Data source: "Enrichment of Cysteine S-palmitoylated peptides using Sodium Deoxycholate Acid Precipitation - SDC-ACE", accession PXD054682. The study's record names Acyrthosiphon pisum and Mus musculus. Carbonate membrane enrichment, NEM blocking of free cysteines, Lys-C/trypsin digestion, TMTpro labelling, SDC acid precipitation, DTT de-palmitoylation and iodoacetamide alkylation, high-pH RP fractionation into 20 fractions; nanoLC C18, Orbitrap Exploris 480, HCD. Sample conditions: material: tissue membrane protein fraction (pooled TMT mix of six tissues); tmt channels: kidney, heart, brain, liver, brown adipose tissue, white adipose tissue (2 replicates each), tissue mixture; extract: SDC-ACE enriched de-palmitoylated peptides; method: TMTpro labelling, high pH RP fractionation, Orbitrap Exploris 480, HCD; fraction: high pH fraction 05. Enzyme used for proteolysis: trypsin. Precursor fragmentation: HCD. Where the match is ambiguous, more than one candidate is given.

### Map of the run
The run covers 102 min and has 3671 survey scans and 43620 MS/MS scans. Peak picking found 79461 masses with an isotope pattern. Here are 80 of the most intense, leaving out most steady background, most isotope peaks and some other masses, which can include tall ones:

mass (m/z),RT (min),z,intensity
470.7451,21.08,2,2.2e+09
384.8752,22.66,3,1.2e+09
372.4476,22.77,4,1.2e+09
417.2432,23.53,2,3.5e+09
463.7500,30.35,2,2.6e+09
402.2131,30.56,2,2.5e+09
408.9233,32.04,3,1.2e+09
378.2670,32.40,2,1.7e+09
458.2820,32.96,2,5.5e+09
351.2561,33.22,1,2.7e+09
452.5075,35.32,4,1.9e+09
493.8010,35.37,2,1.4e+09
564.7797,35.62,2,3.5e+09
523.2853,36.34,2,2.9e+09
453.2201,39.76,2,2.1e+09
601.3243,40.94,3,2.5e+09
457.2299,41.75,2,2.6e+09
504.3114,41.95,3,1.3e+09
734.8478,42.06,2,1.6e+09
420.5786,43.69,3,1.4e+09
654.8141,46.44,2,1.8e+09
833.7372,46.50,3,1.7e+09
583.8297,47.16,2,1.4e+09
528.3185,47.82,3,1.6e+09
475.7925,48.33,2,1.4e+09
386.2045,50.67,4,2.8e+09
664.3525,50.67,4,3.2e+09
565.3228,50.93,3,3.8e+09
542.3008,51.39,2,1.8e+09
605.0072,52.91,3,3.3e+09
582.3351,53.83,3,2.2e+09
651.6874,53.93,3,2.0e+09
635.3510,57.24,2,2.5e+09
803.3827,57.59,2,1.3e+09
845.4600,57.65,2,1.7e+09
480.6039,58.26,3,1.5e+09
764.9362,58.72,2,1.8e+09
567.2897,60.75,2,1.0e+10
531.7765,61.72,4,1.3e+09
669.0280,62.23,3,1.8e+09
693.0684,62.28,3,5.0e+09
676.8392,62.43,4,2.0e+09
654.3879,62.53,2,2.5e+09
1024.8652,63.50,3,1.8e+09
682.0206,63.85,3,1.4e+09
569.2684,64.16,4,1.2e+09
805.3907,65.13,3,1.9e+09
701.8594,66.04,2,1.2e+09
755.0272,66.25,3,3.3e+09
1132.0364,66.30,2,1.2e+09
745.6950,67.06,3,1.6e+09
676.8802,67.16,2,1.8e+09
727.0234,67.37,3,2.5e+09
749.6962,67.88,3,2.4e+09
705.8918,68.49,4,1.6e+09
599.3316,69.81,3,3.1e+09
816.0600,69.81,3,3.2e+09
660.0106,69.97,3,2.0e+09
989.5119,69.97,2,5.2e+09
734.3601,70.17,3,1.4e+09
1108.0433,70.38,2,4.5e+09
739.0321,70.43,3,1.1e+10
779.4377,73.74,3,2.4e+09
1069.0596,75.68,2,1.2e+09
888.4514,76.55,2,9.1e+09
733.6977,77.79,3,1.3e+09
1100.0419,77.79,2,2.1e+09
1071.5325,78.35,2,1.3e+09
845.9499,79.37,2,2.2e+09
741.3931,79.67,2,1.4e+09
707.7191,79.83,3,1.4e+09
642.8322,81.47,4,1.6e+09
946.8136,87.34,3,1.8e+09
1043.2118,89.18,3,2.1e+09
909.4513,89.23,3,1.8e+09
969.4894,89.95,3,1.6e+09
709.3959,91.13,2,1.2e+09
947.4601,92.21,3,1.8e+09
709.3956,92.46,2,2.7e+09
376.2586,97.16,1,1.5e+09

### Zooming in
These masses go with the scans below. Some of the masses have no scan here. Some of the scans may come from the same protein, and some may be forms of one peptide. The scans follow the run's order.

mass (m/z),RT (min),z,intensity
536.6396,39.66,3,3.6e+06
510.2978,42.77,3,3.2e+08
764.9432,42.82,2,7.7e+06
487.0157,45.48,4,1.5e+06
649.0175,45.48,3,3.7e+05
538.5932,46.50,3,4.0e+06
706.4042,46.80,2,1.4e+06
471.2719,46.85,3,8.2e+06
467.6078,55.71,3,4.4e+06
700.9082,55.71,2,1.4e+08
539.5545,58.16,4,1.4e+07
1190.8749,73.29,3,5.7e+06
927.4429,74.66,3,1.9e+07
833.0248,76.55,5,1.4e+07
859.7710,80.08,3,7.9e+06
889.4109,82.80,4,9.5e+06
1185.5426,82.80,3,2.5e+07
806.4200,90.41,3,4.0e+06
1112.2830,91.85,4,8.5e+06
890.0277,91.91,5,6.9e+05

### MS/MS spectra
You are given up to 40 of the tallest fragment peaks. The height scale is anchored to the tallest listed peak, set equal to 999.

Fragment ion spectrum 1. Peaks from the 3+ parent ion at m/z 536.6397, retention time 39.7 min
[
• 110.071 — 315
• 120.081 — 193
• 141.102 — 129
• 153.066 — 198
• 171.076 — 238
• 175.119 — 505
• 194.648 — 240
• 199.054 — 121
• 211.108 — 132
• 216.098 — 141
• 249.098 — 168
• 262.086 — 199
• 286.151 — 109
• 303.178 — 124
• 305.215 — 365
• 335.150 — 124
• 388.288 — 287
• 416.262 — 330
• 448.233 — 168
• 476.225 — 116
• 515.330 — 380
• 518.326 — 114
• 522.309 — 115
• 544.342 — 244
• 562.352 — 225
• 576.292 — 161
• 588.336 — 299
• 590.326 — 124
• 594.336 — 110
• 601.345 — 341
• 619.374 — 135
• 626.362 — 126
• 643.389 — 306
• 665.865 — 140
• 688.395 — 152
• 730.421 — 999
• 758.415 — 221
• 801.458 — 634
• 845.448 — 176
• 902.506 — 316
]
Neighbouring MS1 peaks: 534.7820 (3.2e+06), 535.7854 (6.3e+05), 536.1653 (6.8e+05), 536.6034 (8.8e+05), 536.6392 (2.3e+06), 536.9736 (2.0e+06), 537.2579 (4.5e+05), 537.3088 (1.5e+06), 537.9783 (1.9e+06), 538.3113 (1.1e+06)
Assignments: no assignments
Top candidate: no peptide assigned

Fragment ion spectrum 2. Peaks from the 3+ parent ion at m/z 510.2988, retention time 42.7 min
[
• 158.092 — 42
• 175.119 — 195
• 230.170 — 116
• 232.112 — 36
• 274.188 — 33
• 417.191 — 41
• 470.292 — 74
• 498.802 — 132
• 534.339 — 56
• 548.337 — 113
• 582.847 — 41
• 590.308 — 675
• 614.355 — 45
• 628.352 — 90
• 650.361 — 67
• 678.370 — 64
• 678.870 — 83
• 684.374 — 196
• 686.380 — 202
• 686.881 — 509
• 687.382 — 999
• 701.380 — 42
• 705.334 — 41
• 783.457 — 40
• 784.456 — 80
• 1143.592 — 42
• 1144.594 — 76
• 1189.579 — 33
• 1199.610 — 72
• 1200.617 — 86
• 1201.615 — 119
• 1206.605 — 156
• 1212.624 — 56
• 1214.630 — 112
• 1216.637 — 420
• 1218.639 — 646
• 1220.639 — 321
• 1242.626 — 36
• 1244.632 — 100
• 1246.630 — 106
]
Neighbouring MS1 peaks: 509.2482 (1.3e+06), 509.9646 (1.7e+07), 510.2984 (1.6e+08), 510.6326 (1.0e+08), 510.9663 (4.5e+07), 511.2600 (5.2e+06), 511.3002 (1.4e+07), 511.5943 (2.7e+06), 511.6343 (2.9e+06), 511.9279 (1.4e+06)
Assignments: 590.31 [y5], 175.12 [y1], 498.80 [b4++], 548.34 [b5++], 628.35 [b6++], 470.29 [b3++], 158.09 [y1-NH3], 417.19 [y3-NH3], 705.33 [y6], 274.19 [y2]
Top candidate: [+304.2071]-SK[+304.2071]DGVC[+57.0215]VR (99%)
From: Puromycin-sensitive aminopeptidase (Npepps, Q11011)

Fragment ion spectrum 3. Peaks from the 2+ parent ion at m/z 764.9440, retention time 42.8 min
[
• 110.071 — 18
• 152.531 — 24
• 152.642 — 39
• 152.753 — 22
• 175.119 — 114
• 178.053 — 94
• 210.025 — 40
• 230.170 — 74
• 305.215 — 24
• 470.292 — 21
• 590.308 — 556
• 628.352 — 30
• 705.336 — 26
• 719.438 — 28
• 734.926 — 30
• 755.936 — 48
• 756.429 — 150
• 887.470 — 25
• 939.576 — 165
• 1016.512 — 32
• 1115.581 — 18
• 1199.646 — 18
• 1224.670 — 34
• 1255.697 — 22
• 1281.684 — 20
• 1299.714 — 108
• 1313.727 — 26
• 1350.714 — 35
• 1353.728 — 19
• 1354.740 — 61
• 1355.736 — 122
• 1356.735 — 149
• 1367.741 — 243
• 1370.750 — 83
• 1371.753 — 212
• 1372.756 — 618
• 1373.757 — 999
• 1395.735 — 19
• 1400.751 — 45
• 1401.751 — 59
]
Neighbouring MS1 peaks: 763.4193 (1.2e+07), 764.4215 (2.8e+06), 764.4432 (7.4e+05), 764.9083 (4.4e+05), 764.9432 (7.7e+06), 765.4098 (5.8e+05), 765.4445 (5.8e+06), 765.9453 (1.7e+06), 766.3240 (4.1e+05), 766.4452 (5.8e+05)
Same neutral mass as scan 2, in a different charge state and at about the same time. Recurring here: that scan's b6++, y1, y5 and y6.
Assignments: 590.31 [y5], 939.58 [b3], 756.43 [prec-NH3++], 175.12 [y1], 755.94 [prec-H2O++], 628.35 [b6++], 705.34 [y6], 305.22 [cleaved tag], 1255.70 [b6]
Top candidate: [+304.2071]-SK[+304.2071]DGVC[+57.0215]VR (99%)
From: Puromycin-sensitive aminopeptidase (Npepps, Q11011)

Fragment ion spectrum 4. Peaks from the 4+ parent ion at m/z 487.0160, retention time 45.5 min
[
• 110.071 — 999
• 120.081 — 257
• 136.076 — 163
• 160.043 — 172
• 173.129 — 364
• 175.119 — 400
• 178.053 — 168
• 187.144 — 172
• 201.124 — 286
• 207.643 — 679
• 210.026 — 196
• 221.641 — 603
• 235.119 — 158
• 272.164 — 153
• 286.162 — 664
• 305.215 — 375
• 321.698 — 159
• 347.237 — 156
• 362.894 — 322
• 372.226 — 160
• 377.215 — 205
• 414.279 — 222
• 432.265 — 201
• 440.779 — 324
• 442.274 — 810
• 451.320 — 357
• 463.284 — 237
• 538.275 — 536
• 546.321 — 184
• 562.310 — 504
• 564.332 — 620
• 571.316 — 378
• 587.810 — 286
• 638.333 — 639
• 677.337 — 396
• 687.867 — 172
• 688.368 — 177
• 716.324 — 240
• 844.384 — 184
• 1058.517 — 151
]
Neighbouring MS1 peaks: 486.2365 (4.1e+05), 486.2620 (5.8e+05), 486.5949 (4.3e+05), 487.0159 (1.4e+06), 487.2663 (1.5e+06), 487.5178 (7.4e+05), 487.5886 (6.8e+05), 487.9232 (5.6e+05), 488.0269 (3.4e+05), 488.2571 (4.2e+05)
Assignments: 110.07 [imm(H)], 442.27 [b1], 286.16 [b2++], 638.33 [y11++], 221.64 [b1++], 538.28 [y9++], 175.12 [y1], 571.32 [b2], 305.22 [cleaved tag], 173.13 [VT-CO internal], 587.81 [y10++], 201.12 [VT internal], 716.32 [y6-NH3], 414.28 [a1], 377.22 [b4-H2O++], 844.38 [y7-NH3], 688.37 [y12++ isotope], 687.87 [y12++], 1058.52 [y9-NH3]
Top candidate: [+304.2071]-HEVTVTLQC[+57.0215]AGNRR (90%)
From: Sulfite oxidase, mitochondrial (Suox, Q8R086)

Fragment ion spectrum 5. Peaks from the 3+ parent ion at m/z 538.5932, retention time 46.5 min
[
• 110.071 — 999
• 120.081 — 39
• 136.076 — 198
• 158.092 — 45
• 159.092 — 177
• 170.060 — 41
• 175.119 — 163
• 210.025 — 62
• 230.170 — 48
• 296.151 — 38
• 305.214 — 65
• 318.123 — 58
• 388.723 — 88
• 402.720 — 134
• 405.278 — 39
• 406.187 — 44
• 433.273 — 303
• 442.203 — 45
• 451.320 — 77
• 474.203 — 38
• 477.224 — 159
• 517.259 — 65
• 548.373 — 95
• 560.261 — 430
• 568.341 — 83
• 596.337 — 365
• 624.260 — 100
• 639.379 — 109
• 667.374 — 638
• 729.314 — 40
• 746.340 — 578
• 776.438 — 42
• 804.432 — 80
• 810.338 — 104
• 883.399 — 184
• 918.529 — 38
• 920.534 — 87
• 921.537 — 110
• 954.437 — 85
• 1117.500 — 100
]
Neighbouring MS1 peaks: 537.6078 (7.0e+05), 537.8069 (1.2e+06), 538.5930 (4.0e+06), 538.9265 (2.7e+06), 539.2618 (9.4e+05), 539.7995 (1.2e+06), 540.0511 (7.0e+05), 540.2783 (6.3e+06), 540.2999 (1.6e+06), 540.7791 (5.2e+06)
Assignments: 110.07 [imm(H)], 667.37 [b3], 746.34 [y6-CH4SO], 560.26 [y5-CH4SO], 596.34 [b2], 433.27 [b1], 136.08 [imm(Y)], 883.40 [y7-CH4SO], 159.09 [imm(W)], 175.12 [y1], 477.22 [y4], 402.72 [b4++], 639.38 [a3], 810.34 [y6], 1117.50 [y9-CH4SO], 624.26 [y5], 954.44 [y8-CH4SO], 568.34 [a2], 804.43 [b4], 305.21 [cleaved tag], 517.26 [prec-CH4SO+++], 318.12 [y2-NH3], 442.20 [y7-CH4SO++], 158.09 [y1-NH3], 406.19 [y3], 776.44 [a4], 405.28 [a1], 474.20 [y7++]
Top candidate: [+304.2071]-QYAHWM[+15.9949]AAC[+57.0215]R (99%)
From: Fermitin family homolog 2 (Fermt2, Q8CIB5)

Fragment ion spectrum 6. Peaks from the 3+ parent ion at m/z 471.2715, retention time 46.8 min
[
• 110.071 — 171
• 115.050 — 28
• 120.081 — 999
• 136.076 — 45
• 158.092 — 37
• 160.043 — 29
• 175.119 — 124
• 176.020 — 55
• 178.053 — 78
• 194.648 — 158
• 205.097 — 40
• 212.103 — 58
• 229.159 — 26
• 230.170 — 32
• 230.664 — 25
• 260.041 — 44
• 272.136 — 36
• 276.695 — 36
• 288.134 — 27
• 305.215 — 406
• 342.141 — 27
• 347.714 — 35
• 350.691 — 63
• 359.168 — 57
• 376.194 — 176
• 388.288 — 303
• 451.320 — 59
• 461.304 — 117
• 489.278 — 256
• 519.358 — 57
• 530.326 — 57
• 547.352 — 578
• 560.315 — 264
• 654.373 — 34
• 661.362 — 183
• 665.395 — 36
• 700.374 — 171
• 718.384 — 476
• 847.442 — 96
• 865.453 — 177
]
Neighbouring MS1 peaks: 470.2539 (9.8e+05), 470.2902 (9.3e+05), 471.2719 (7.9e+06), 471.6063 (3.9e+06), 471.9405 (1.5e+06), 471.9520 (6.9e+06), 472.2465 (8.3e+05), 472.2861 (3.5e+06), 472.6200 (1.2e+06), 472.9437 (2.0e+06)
Assignments: 120.08 [imm(F)], 547.35 [b2], 718.38 [y7], 305.22 [cleaved tag], 560.32 [y5], 489.28 [y4], 661.36 [y6], 865.45 [y8], 376.19 [y3], 700.37 [y7-H2O], 175.12 [y1], 847.44 [y8-H2O], 350.69 [y7-H2O++], 519.36 [a2], 359.17 [y3-NH3], 530.33 [b2-NH3], 205.10 [FG internal], 158.09 [y1-NH3], 272.14 [y2-NH3], 347.71 [b3++]
Top candidate: NK[+304.2071]FGTALSNR (99%)
From: Neurofascin (Nfasc, Q810U3)

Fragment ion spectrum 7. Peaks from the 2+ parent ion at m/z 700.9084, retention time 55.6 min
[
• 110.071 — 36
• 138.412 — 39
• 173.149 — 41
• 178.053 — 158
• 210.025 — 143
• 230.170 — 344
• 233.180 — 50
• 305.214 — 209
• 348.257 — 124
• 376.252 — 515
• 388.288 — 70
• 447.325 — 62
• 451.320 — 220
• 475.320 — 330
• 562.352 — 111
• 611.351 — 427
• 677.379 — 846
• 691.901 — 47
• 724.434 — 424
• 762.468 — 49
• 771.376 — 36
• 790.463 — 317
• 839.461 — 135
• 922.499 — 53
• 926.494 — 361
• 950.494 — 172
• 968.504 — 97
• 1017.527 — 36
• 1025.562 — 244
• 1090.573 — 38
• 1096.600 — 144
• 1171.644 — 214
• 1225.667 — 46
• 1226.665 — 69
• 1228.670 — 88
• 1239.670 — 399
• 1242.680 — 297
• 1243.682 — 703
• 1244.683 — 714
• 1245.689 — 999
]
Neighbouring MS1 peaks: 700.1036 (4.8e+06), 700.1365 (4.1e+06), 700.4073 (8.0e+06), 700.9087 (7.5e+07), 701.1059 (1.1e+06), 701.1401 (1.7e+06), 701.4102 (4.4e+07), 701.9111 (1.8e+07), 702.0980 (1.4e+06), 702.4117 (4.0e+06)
Assignments: 677.38 [b4], 376.25 [b1], 611.35 [y2], 724.43 [y3], 926.49 [y5], 475.32 [b2], 790.46 [b5], 1025.56 [y6], 451.32 [y1], 305.21 [cleaved tag], 950.49 [b6], 839.46 [y4], 348.26 [a1], 562.35 [b3], 447.33 [a2], 922.50 [a6], 762.47 [a5], 691.90 [prec-H2O++]
Top candidate: [+304.2071]-AVSDIC[+57.0215]K[+304.2071] (99%)
From: Fermitin family homolog 2 (Fermt2, Q8CIB5)

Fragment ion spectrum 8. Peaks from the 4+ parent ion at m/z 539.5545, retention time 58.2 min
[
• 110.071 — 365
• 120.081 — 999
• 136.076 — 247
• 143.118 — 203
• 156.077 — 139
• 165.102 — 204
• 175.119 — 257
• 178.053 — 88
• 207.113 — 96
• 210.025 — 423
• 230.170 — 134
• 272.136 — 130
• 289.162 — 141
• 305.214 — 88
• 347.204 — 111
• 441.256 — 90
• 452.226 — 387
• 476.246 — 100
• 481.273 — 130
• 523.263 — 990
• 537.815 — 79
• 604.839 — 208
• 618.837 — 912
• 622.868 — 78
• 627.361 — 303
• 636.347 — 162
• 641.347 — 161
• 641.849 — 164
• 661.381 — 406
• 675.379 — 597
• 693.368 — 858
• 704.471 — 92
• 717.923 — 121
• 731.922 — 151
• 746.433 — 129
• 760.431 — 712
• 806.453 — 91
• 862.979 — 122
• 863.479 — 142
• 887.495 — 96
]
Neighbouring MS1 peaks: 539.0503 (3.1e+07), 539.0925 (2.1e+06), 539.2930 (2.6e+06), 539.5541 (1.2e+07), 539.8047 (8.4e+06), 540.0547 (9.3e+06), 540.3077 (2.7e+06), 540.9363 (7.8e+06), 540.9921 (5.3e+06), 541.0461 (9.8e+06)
Assignments: 120.08 [imm(F)], 523.26 [y4], 618.84 [b8++], 693.37 [y6], 760.43 [b11++], 675.38 [b9++], 452.23 [y3], 627.36 [y14+++], 175.12 [y1], 136.08 [imm(Y)], 636.35 [y5], 731.92 [b10++], 289.16 [y2], 272.14 [y2-NH3], 806.45 [y7], 305.21 [cleaved tag]
Top candidate: FQGGK[+304.2071]REELIGIAYNR (99%)
From: Fermitin family homolog 2 (Fermt2, Q8CIB5)

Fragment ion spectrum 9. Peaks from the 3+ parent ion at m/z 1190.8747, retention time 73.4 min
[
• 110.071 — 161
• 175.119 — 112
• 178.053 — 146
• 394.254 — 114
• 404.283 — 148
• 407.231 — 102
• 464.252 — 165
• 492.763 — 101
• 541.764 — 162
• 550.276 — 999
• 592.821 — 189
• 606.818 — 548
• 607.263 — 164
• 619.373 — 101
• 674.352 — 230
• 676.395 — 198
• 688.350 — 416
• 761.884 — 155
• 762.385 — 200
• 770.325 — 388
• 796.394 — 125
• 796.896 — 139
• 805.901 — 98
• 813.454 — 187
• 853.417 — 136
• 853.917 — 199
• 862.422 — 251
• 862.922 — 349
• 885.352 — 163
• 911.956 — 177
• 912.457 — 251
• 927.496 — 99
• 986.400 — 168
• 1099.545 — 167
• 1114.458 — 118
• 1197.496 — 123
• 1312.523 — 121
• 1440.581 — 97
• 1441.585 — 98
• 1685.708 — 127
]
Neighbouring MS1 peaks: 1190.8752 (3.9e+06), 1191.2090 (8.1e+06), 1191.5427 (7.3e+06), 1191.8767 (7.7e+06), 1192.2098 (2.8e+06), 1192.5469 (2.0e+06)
Assignments: 550.28 [b8++], 606.82 [b9++], 688.35 [b10++], 770.33 [y6], 862.92 [b13++ isotope], 862.42 [b13++], 912.46 [b14++ isotope], 762.39 [b11++ isotope], 853.92 [b13-NH3++], 676.40 [b4], 813.45 [b5], 911.96 [b14++], 986.40 [y8], 1099.55 [b8], 464.25 [b6++], 607.26 [y5], 885.35 [y7], 541.76 [b8-NH3++], 110.07 [imm(H)], 761.88 [b11++], 404.28 [b1], 796.90 [b12-H2O++ isotope], 853.42 [b13-H2O++], 796.39 [b12-H2O++], 1114.46 [y9], 175.12 [y1], 407.23 [b5++], 492.76 [b7++], 619.37 [b3], 927.50 [b6]
Top candidate: [+304.2071]-VSQGHNGDLYFSNVM[+15.9949]LQDMQTDYSC[+57.0215]NAR (50%); [+304.2071]-VSQGHNGDLYFSNVMLQDM[+15.9949]QTDYSC[+57.0215]NAR (45%)
Too few site-determining ions to place the modification firmly.
From: Neurofascin (Nfasc, Q810U3)

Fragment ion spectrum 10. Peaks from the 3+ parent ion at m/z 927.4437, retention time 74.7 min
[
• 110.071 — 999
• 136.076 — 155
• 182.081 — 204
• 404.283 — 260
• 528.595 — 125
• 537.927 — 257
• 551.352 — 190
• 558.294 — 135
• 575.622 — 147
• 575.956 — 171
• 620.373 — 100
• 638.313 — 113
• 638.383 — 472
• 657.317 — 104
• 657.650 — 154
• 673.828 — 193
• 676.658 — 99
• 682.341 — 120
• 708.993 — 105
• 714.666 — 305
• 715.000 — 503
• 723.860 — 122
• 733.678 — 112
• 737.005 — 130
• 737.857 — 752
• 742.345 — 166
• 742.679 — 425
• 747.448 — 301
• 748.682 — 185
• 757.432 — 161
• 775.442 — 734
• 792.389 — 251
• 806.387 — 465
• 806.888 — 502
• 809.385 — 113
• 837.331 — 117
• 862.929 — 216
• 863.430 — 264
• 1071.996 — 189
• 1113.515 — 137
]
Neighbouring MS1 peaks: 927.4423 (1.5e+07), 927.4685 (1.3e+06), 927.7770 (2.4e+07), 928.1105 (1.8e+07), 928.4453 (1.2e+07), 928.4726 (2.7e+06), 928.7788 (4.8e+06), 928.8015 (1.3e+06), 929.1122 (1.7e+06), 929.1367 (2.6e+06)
Assignments: 110.07 [imm(H)], 737.86 [b10++], 775.44 [b4], 806.89 [b11++ isotope], 638.38 [b3], 806.39 [b11++], 747.45 [a4], 863.43 [b12++ isotope], 404.28 [b1], 862.93 [b12++], 182.08 [y1], 673.83 [b9++], 551.35 [b2], 757.43 [b4-H2O], 136.08 [imm(Y)], 1113.52 [b17-NH3++], 558.29 [b7++], 638.31 [b8++], 620.37 [b3-H2O]
Top candidate: [+304.2071]-VFSHPQDC[+57.0215]AQHLMNGDTLSGVY (99%)
From: Tenascin-R (Tnr, Q8BYI9)

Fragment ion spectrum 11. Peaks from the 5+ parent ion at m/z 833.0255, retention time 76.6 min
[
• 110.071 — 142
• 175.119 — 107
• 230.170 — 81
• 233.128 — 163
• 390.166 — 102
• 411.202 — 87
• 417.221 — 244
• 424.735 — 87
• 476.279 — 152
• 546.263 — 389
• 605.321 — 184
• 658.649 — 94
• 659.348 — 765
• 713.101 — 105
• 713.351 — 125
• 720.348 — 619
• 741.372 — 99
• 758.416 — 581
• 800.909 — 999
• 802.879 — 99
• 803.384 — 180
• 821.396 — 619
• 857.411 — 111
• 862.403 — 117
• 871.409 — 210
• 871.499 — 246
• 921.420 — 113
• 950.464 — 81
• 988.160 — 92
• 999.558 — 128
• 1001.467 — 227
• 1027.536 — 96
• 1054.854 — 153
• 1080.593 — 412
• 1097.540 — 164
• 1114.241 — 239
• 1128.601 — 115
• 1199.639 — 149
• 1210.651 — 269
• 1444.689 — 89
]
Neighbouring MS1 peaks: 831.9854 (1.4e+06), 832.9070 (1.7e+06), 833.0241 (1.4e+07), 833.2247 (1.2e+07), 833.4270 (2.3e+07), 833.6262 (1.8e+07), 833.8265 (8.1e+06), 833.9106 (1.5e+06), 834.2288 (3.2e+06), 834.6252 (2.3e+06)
Assignments: 659.35 [y6], 720.35 [b4], 821.40 [b5], 758.42 [y7], 1080.59 [y17++], 546.26 [y5], 1210.65 [y19++], 871.50 [y8], 417.22 [y4], 1114.24 [y27+++], 1001.47 [b15++], 871.41 [b13++], 605.32 [b3], 803.38 [b5-H2O], 1097.54 [b24+++], 1054.85 [b23+++], 476.28 [b2], 1199.64 [y11], 110.07 [imm(H)], 999.56 [y9], 862.40 [b13-H2O++], 1128.60 [y10], 175.12 [y1], 390.17 [PYE internal], 802.88 [b12++], 1027.54 [y25+++], 988.16 [b21+++], 950.46 [b20+++]
Top candidate: [+304.2071]-GNEDTPYEAVHSHPYPC[+57.0215]SK[+304.2071]ALAEQLVLEANGR (99%)
From: 3 beta-hydroxysteroid dehydrogenase type 7 (Hsd3b7, Q9EQC1)

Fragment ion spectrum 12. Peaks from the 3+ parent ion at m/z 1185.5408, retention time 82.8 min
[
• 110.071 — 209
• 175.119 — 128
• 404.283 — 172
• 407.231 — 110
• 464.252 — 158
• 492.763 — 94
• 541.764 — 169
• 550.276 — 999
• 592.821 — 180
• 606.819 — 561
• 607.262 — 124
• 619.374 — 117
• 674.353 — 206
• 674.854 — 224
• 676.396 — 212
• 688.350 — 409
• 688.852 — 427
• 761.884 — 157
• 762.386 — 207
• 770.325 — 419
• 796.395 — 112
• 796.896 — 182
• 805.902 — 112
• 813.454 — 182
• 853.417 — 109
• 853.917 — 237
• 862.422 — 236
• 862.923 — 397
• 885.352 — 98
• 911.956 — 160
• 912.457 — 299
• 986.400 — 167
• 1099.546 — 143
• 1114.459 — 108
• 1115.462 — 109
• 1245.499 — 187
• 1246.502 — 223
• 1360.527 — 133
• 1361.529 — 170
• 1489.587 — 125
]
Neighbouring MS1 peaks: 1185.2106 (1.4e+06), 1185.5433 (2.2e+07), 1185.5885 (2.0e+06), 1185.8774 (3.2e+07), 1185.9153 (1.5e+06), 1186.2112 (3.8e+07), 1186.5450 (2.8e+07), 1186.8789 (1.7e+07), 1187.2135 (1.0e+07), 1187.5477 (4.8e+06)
Assignments: 550.28 [b8++], 606.82 [b9++], 688.85 [b10++ isotope], 770.33 [y6], 688.35 [b10++], 862.92 [b13++ isotope], 912.46 [b14++ isotope], 853.92 [b13-NH3++], 862.42 [b13++], 1246.50 [y10 isotope], 676.40 [b4], 110.07 [imm(H)], 762.39 [b11++ isotope], 1245.50 [y10], 796.90 [b12-H2O++ isotope], 813.45 [b5], 404.28 [b1], 1361.53 [y11 isotope], 541.76 [b8-NH3++], 986.40 [y8], 911.96 [b14++], 464.25 [b6++], 761.88 [b11++], 1099.55 [b8], 1360.53 [y11], 175.12 [y1], 607.26 [y5], 619.37 [b3], 796.40 [b12-H2O++], 407.23 [b5++], 853.42 [b13-H2O++], 1115.46 [y9 isotope], 1114.46 [y9], 885.35 [y7], 492.76 [b7++]
Top candidate: [+304.2071]-VSQGHNGDLYFSNVMLQDMQTDYSC[+57.0215]NAR (99%)
From: Neurofascin (Nfasc, Q810U3)

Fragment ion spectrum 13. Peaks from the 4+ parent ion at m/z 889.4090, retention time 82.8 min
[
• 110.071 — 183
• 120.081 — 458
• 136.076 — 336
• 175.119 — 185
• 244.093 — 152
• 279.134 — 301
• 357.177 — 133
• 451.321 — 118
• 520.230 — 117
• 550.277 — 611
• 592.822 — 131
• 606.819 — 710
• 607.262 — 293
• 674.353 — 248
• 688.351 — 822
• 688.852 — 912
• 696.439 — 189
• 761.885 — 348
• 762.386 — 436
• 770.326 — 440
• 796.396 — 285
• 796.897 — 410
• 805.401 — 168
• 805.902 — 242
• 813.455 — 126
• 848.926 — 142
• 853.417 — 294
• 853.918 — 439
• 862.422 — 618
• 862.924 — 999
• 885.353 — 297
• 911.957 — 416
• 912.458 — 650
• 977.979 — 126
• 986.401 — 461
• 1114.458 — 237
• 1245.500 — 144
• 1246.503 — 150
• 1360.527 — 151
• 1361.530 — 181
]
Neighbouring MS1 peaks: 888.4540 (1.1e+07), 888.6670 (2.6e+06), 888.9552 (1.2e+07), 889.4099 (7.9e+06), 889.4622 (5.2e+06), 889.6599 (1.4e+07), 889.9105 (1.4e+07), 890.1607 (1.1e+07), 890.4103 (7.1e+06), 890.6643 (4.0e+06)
Same neutral mass as scan 12, at another charge and at about the same time. The peaks in common include scan 12's y1, y5, y6, y7, y8, y9, y10 and y11.
Assignments: 862.92 [b13++ isotope], 688.85 [b10++ isotope], 688.35 [b10++], 606.82 [b9++], 912.46 [b14++ isotope], 862.42 [b13++], 550.28 [b8++], 986.40 [y8], 120.08 [imm(F)], 770.33 [y6], 853.92 [b13-H2O++ isotope], 762.39 [b11++ isotope], 911.96 [b14++], 796.90 [b12-H2O++ isotope], 761.89 [b11++], 136.08 [imm(Y)], 885.35 [y7], 853.42 [b13-H2O++], 607.26 [y5], 796.40 [b12-H2O++], 805.90 [b12++ isotope], 1114.46 [y9], 175.12 [y1], 110.07 [imm(H)], 1361.53 [y11 isotope], 805.40 [b12++], 244.09 [QD internal], 1360.53 [y11], 1246.50 [y10 isotope], 1245.50 [y10], 357.18 [LQD internal], 813.46 [b5], 520.23 [y4]
Top candidate: [+304.2071]-VSQGHNGDLYFSNVMLQDMQTDYSC[+57.0215]NAR (99%)
From: Neurofascin (Nfasc, Q810U3)

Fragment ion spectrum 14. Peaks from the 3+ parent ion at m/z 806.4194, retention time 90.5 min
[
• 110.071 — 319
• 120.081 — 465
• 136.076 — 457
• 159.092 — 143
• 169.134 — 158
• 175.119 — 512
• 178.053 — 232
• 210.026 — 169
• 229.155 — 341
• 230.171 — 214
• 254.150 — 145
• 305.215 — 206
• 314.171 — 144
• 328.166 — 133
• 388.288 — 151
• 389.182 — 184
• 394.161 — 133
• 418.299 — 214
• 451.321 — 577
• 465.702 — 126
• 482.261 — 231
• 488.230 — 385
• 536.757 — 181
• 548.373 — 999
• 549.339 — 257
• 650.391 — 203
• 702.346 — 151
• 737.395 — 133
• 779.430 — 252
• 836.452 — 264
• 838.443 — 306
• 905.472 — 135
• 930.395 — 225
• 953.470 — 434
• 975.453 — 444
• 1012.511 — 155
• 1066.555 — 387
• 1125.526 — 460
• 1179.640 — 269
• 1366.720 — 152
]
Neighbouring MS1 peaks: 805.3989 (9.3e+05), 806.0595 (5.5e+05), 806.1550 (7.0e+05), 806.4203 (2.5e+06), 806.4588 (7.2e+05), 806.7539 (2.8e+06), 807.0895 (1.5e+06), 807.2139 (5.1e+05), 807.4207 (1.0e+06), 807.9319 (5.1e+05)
Assignments: 175.12 [y1], 120.08 [imm(F)], 1125.53 [b7], 953.47 [y8], 1066.56 [y9], 838.44 [y7], 1179.64 [y10], 836.45 [b5], 549.34 [b2], 779.43 [b4], 305.22 [cleaved tag], 650.39 [b3], 737.40 [y6]
Top candidate: [+304.2071]-MITEGC[+57.0215]EILLDTSQTFVR (98%)
From: Ras-specific guanine nucleotide-releasing factor 1 (Rasgrf1, P27671)

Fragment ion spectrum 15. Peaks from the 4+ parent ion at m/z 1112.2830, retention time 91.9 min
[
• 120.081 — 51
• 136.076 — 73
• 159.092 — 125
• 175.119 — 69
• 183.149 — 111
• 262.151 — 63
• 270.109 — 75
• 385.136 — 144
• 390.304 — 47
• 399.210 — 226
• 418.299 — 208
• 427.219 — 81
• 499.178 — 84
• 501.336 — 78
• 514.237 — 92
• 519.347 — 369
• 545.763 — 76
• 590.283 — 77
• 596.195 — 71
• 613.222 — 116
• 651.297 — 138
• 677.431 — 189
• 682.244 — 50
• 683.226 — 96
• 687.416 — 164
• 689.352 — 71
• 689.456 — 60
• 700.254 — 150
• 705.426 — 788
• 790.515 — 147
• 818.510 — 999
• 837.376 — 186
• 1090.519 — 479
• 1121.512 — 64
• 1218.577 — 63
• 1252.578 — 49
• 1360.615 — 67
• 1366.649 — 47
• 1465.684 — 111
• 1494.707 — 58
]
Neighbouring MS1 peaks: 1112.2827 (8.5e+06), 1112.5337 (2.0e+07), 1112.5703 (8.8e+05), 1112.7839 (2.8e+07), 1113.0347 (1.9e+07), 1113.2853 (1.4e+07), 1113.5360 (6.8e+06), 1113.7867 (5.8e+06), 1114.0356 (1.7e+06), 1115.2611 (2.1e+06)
Assignments: 818.51 [b4], 705.43 [b3], 1090.52 [y9], 519.35 [b2], 399.21 [y3], 418.30 [b1], 677.43 [a3], 837.38 [y6], 687.42 [b3-H2O], 790.52 [a4], 385.14 [PGDD internal], 651.30 [y5], 159.09 [imm(W)], 613.22 [PGDDNN internal], 514.24 [y4], 499.18 [PGDDN internal], 427.22 [PITD internal], 501.34 [b2-H2O], 590.28 [PITDY internal], 545.76 [y9++], 270.11 [PGD internal], 136.08 [imm(Y)], 689.35 [PITDYV internal], 175.12 [y1], 262.15 [y2], 1218.58 [y10], 120.08 [imm(F)], 390.30 [a1]
Top candidate: [+304.2071]-LTWIPGDDNNSPITDYVVQFEEDQFQPGVWHDHSR (90%)
From: Neurofascin (Nfasc, Q810U3)

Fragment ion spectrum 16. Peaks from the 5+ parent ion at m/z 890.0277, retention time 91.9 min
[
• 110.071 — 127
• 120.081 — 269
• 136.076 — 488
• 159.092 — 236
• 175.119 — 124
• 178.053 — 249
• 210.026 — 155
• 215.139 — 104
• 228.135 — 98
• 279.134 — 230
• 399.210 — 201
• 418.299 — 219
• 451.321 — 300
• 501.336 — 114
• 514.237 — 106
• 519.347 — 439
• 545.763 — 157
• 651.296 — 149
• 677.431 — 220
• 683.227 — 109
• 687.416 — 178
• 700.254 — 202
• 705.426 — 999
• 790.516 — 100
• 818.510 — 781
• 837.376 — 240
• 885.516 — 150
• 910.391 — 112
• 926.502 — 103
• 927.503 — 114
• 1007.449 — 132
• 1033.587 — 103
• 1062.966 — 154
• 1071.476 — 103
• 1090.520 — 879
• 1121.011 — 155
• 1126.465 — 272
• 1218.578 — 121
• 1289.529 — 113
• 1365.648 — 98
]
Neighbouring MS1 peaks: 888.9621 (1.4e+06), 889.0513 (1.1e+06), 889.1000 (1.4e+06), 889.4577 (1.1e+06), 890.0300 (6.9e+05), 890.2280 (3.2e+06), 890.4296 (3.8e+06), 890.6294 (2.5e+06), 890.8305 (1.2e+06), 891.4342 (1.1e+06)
The same neutral mass as scan 15, in a different charge state and at about the same time. Shared peaks include that scan's y1, y3, y4, y5, y6, y9, y9++ and y10.
Assignments: 705.43 [b3], 1090.52 [y9], 818.51 [b4], 136.08 [imm(Y)], 519.35 [b2], 120.08 [imm(F)], 837.38 [y6], 159.09 [imm(W)], 677.43 [a3], 418.30 [b1], 399.21 [y3], 687.42 [b3-H2O], 545.76 [y9++], 1121.01 [y18++], 1062.97 [y17-NH3++], 651.30 [y5], 1007.45 [y16++], 110.07 [imm(H)], 175.12 [y1], 1218.58 [y10], 501.34 [b2-H2O], 514.24 [y4], 215.14 [IT internal], 1071.48 [y17++], 790.52 [a4], 228.14 [VQ internal], 1365.65 [y11]
Top candidate: [+304.2071]-LTWIPGDDNNSPITDYVVQFEEDQFQPGVWHDHSR (90%)
From: Neurofascin (Nfasc, Q810U3)

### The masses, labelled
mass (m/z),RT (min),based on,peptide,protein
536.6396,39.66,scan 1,unassigned,-
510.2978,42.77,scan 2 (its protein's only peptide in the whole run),[+304.2071]-SK[+304.2071]DGVC[+57.0215]VR,Npepps (rests on one peptide)
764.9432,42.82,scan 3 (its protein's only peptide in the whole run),[+304.2071]-SK[+304.2071]DGVC[+57.0215]VR,Npepps (rests on one peptide)
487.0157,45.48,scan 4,[+304.2071]-HEVTVTLQC[+57.0215]AGNRR,Suox
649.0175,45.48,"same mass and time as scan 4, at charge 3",[+304.2071]-HEVTVTLQC[+57.0215]AGNRR,Suox
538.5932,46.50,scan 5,[+304.2071]-QYAHWM[+15.9949]AAC[+57.0215]R,Fermt2
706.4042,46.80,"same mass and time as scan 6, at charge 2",NK[+304.2071]FGTALSNR,Nfasc
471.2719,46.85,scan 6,NK[+304.2071]FGTALSNR,Nfasc
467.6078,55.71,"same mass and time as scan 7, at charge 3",[+304.2071]-AVSDIC[+57.0215]K[+304.2071],Fermt2
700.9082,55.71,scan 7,[+304.2071]-AVSDIC[+57.0215]K[+304.2071],Fermt2
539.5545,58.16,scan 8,FQGGK[+304.2071]REELIGIAYNR,Fermt2
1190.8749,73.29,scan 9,[+304.2071]-VSQGHNGDLYFSNVM[+15.9949]LQDMQTDYSC[+57.0215]NAR (site uncertain),Nfasc
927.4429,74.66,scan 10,[+304.2071]-VFSHPQDC[+57.0215]AQHLMNGDTLSGVY,Tnr
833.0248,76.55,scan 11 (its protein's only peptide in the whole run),[+304.2071]-GNEDTPYEAVHSHPYPC[+57.0215]SK[+304.2071]ALAEQLVLEANGR,Hsd3b7 (rests on one peptide)
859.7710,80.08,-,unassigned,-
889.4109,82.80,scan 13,[+304.2071]-VSQGHNGDLYFSNVMLQDMQTDYSC[+57.0215]NAR,Nfasc
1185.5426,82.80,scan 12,[+304.2071]-VSQGHNGDLYFSNVMLQDMQTDYSC[+57.0215]NAR,Nfasc
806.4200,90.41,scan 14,[+304.2071]-MITEGC[+57.0215]EILLDTSQTFVR,Rasgrf1
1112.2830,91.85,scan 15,[+304.2071]-LTWIPGDDNNSPITDYVVQFEEDQFQPGVWHDHSR,Nfasc
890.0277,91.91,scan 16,[+304.2071]-LTWIPGDDNNSPITDYVVQFEEDQFQPGVWHDHSR,Nfasc

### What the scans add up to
- Scans 5, 7 and 8: 3 peptides of Fermitin family homolog 2 (Fermt2, Q8CIB5). These scans cover residues 122-128, 463-472 and 577-592 of its 680 residues.
- Scans 6, 9, 12, 13, 15 and 16: 3 peptides of Neurofascin (Nfasc, Q810U3). These scans cover residues 122-131, 189-216 and 646-680 of its 1240 residues.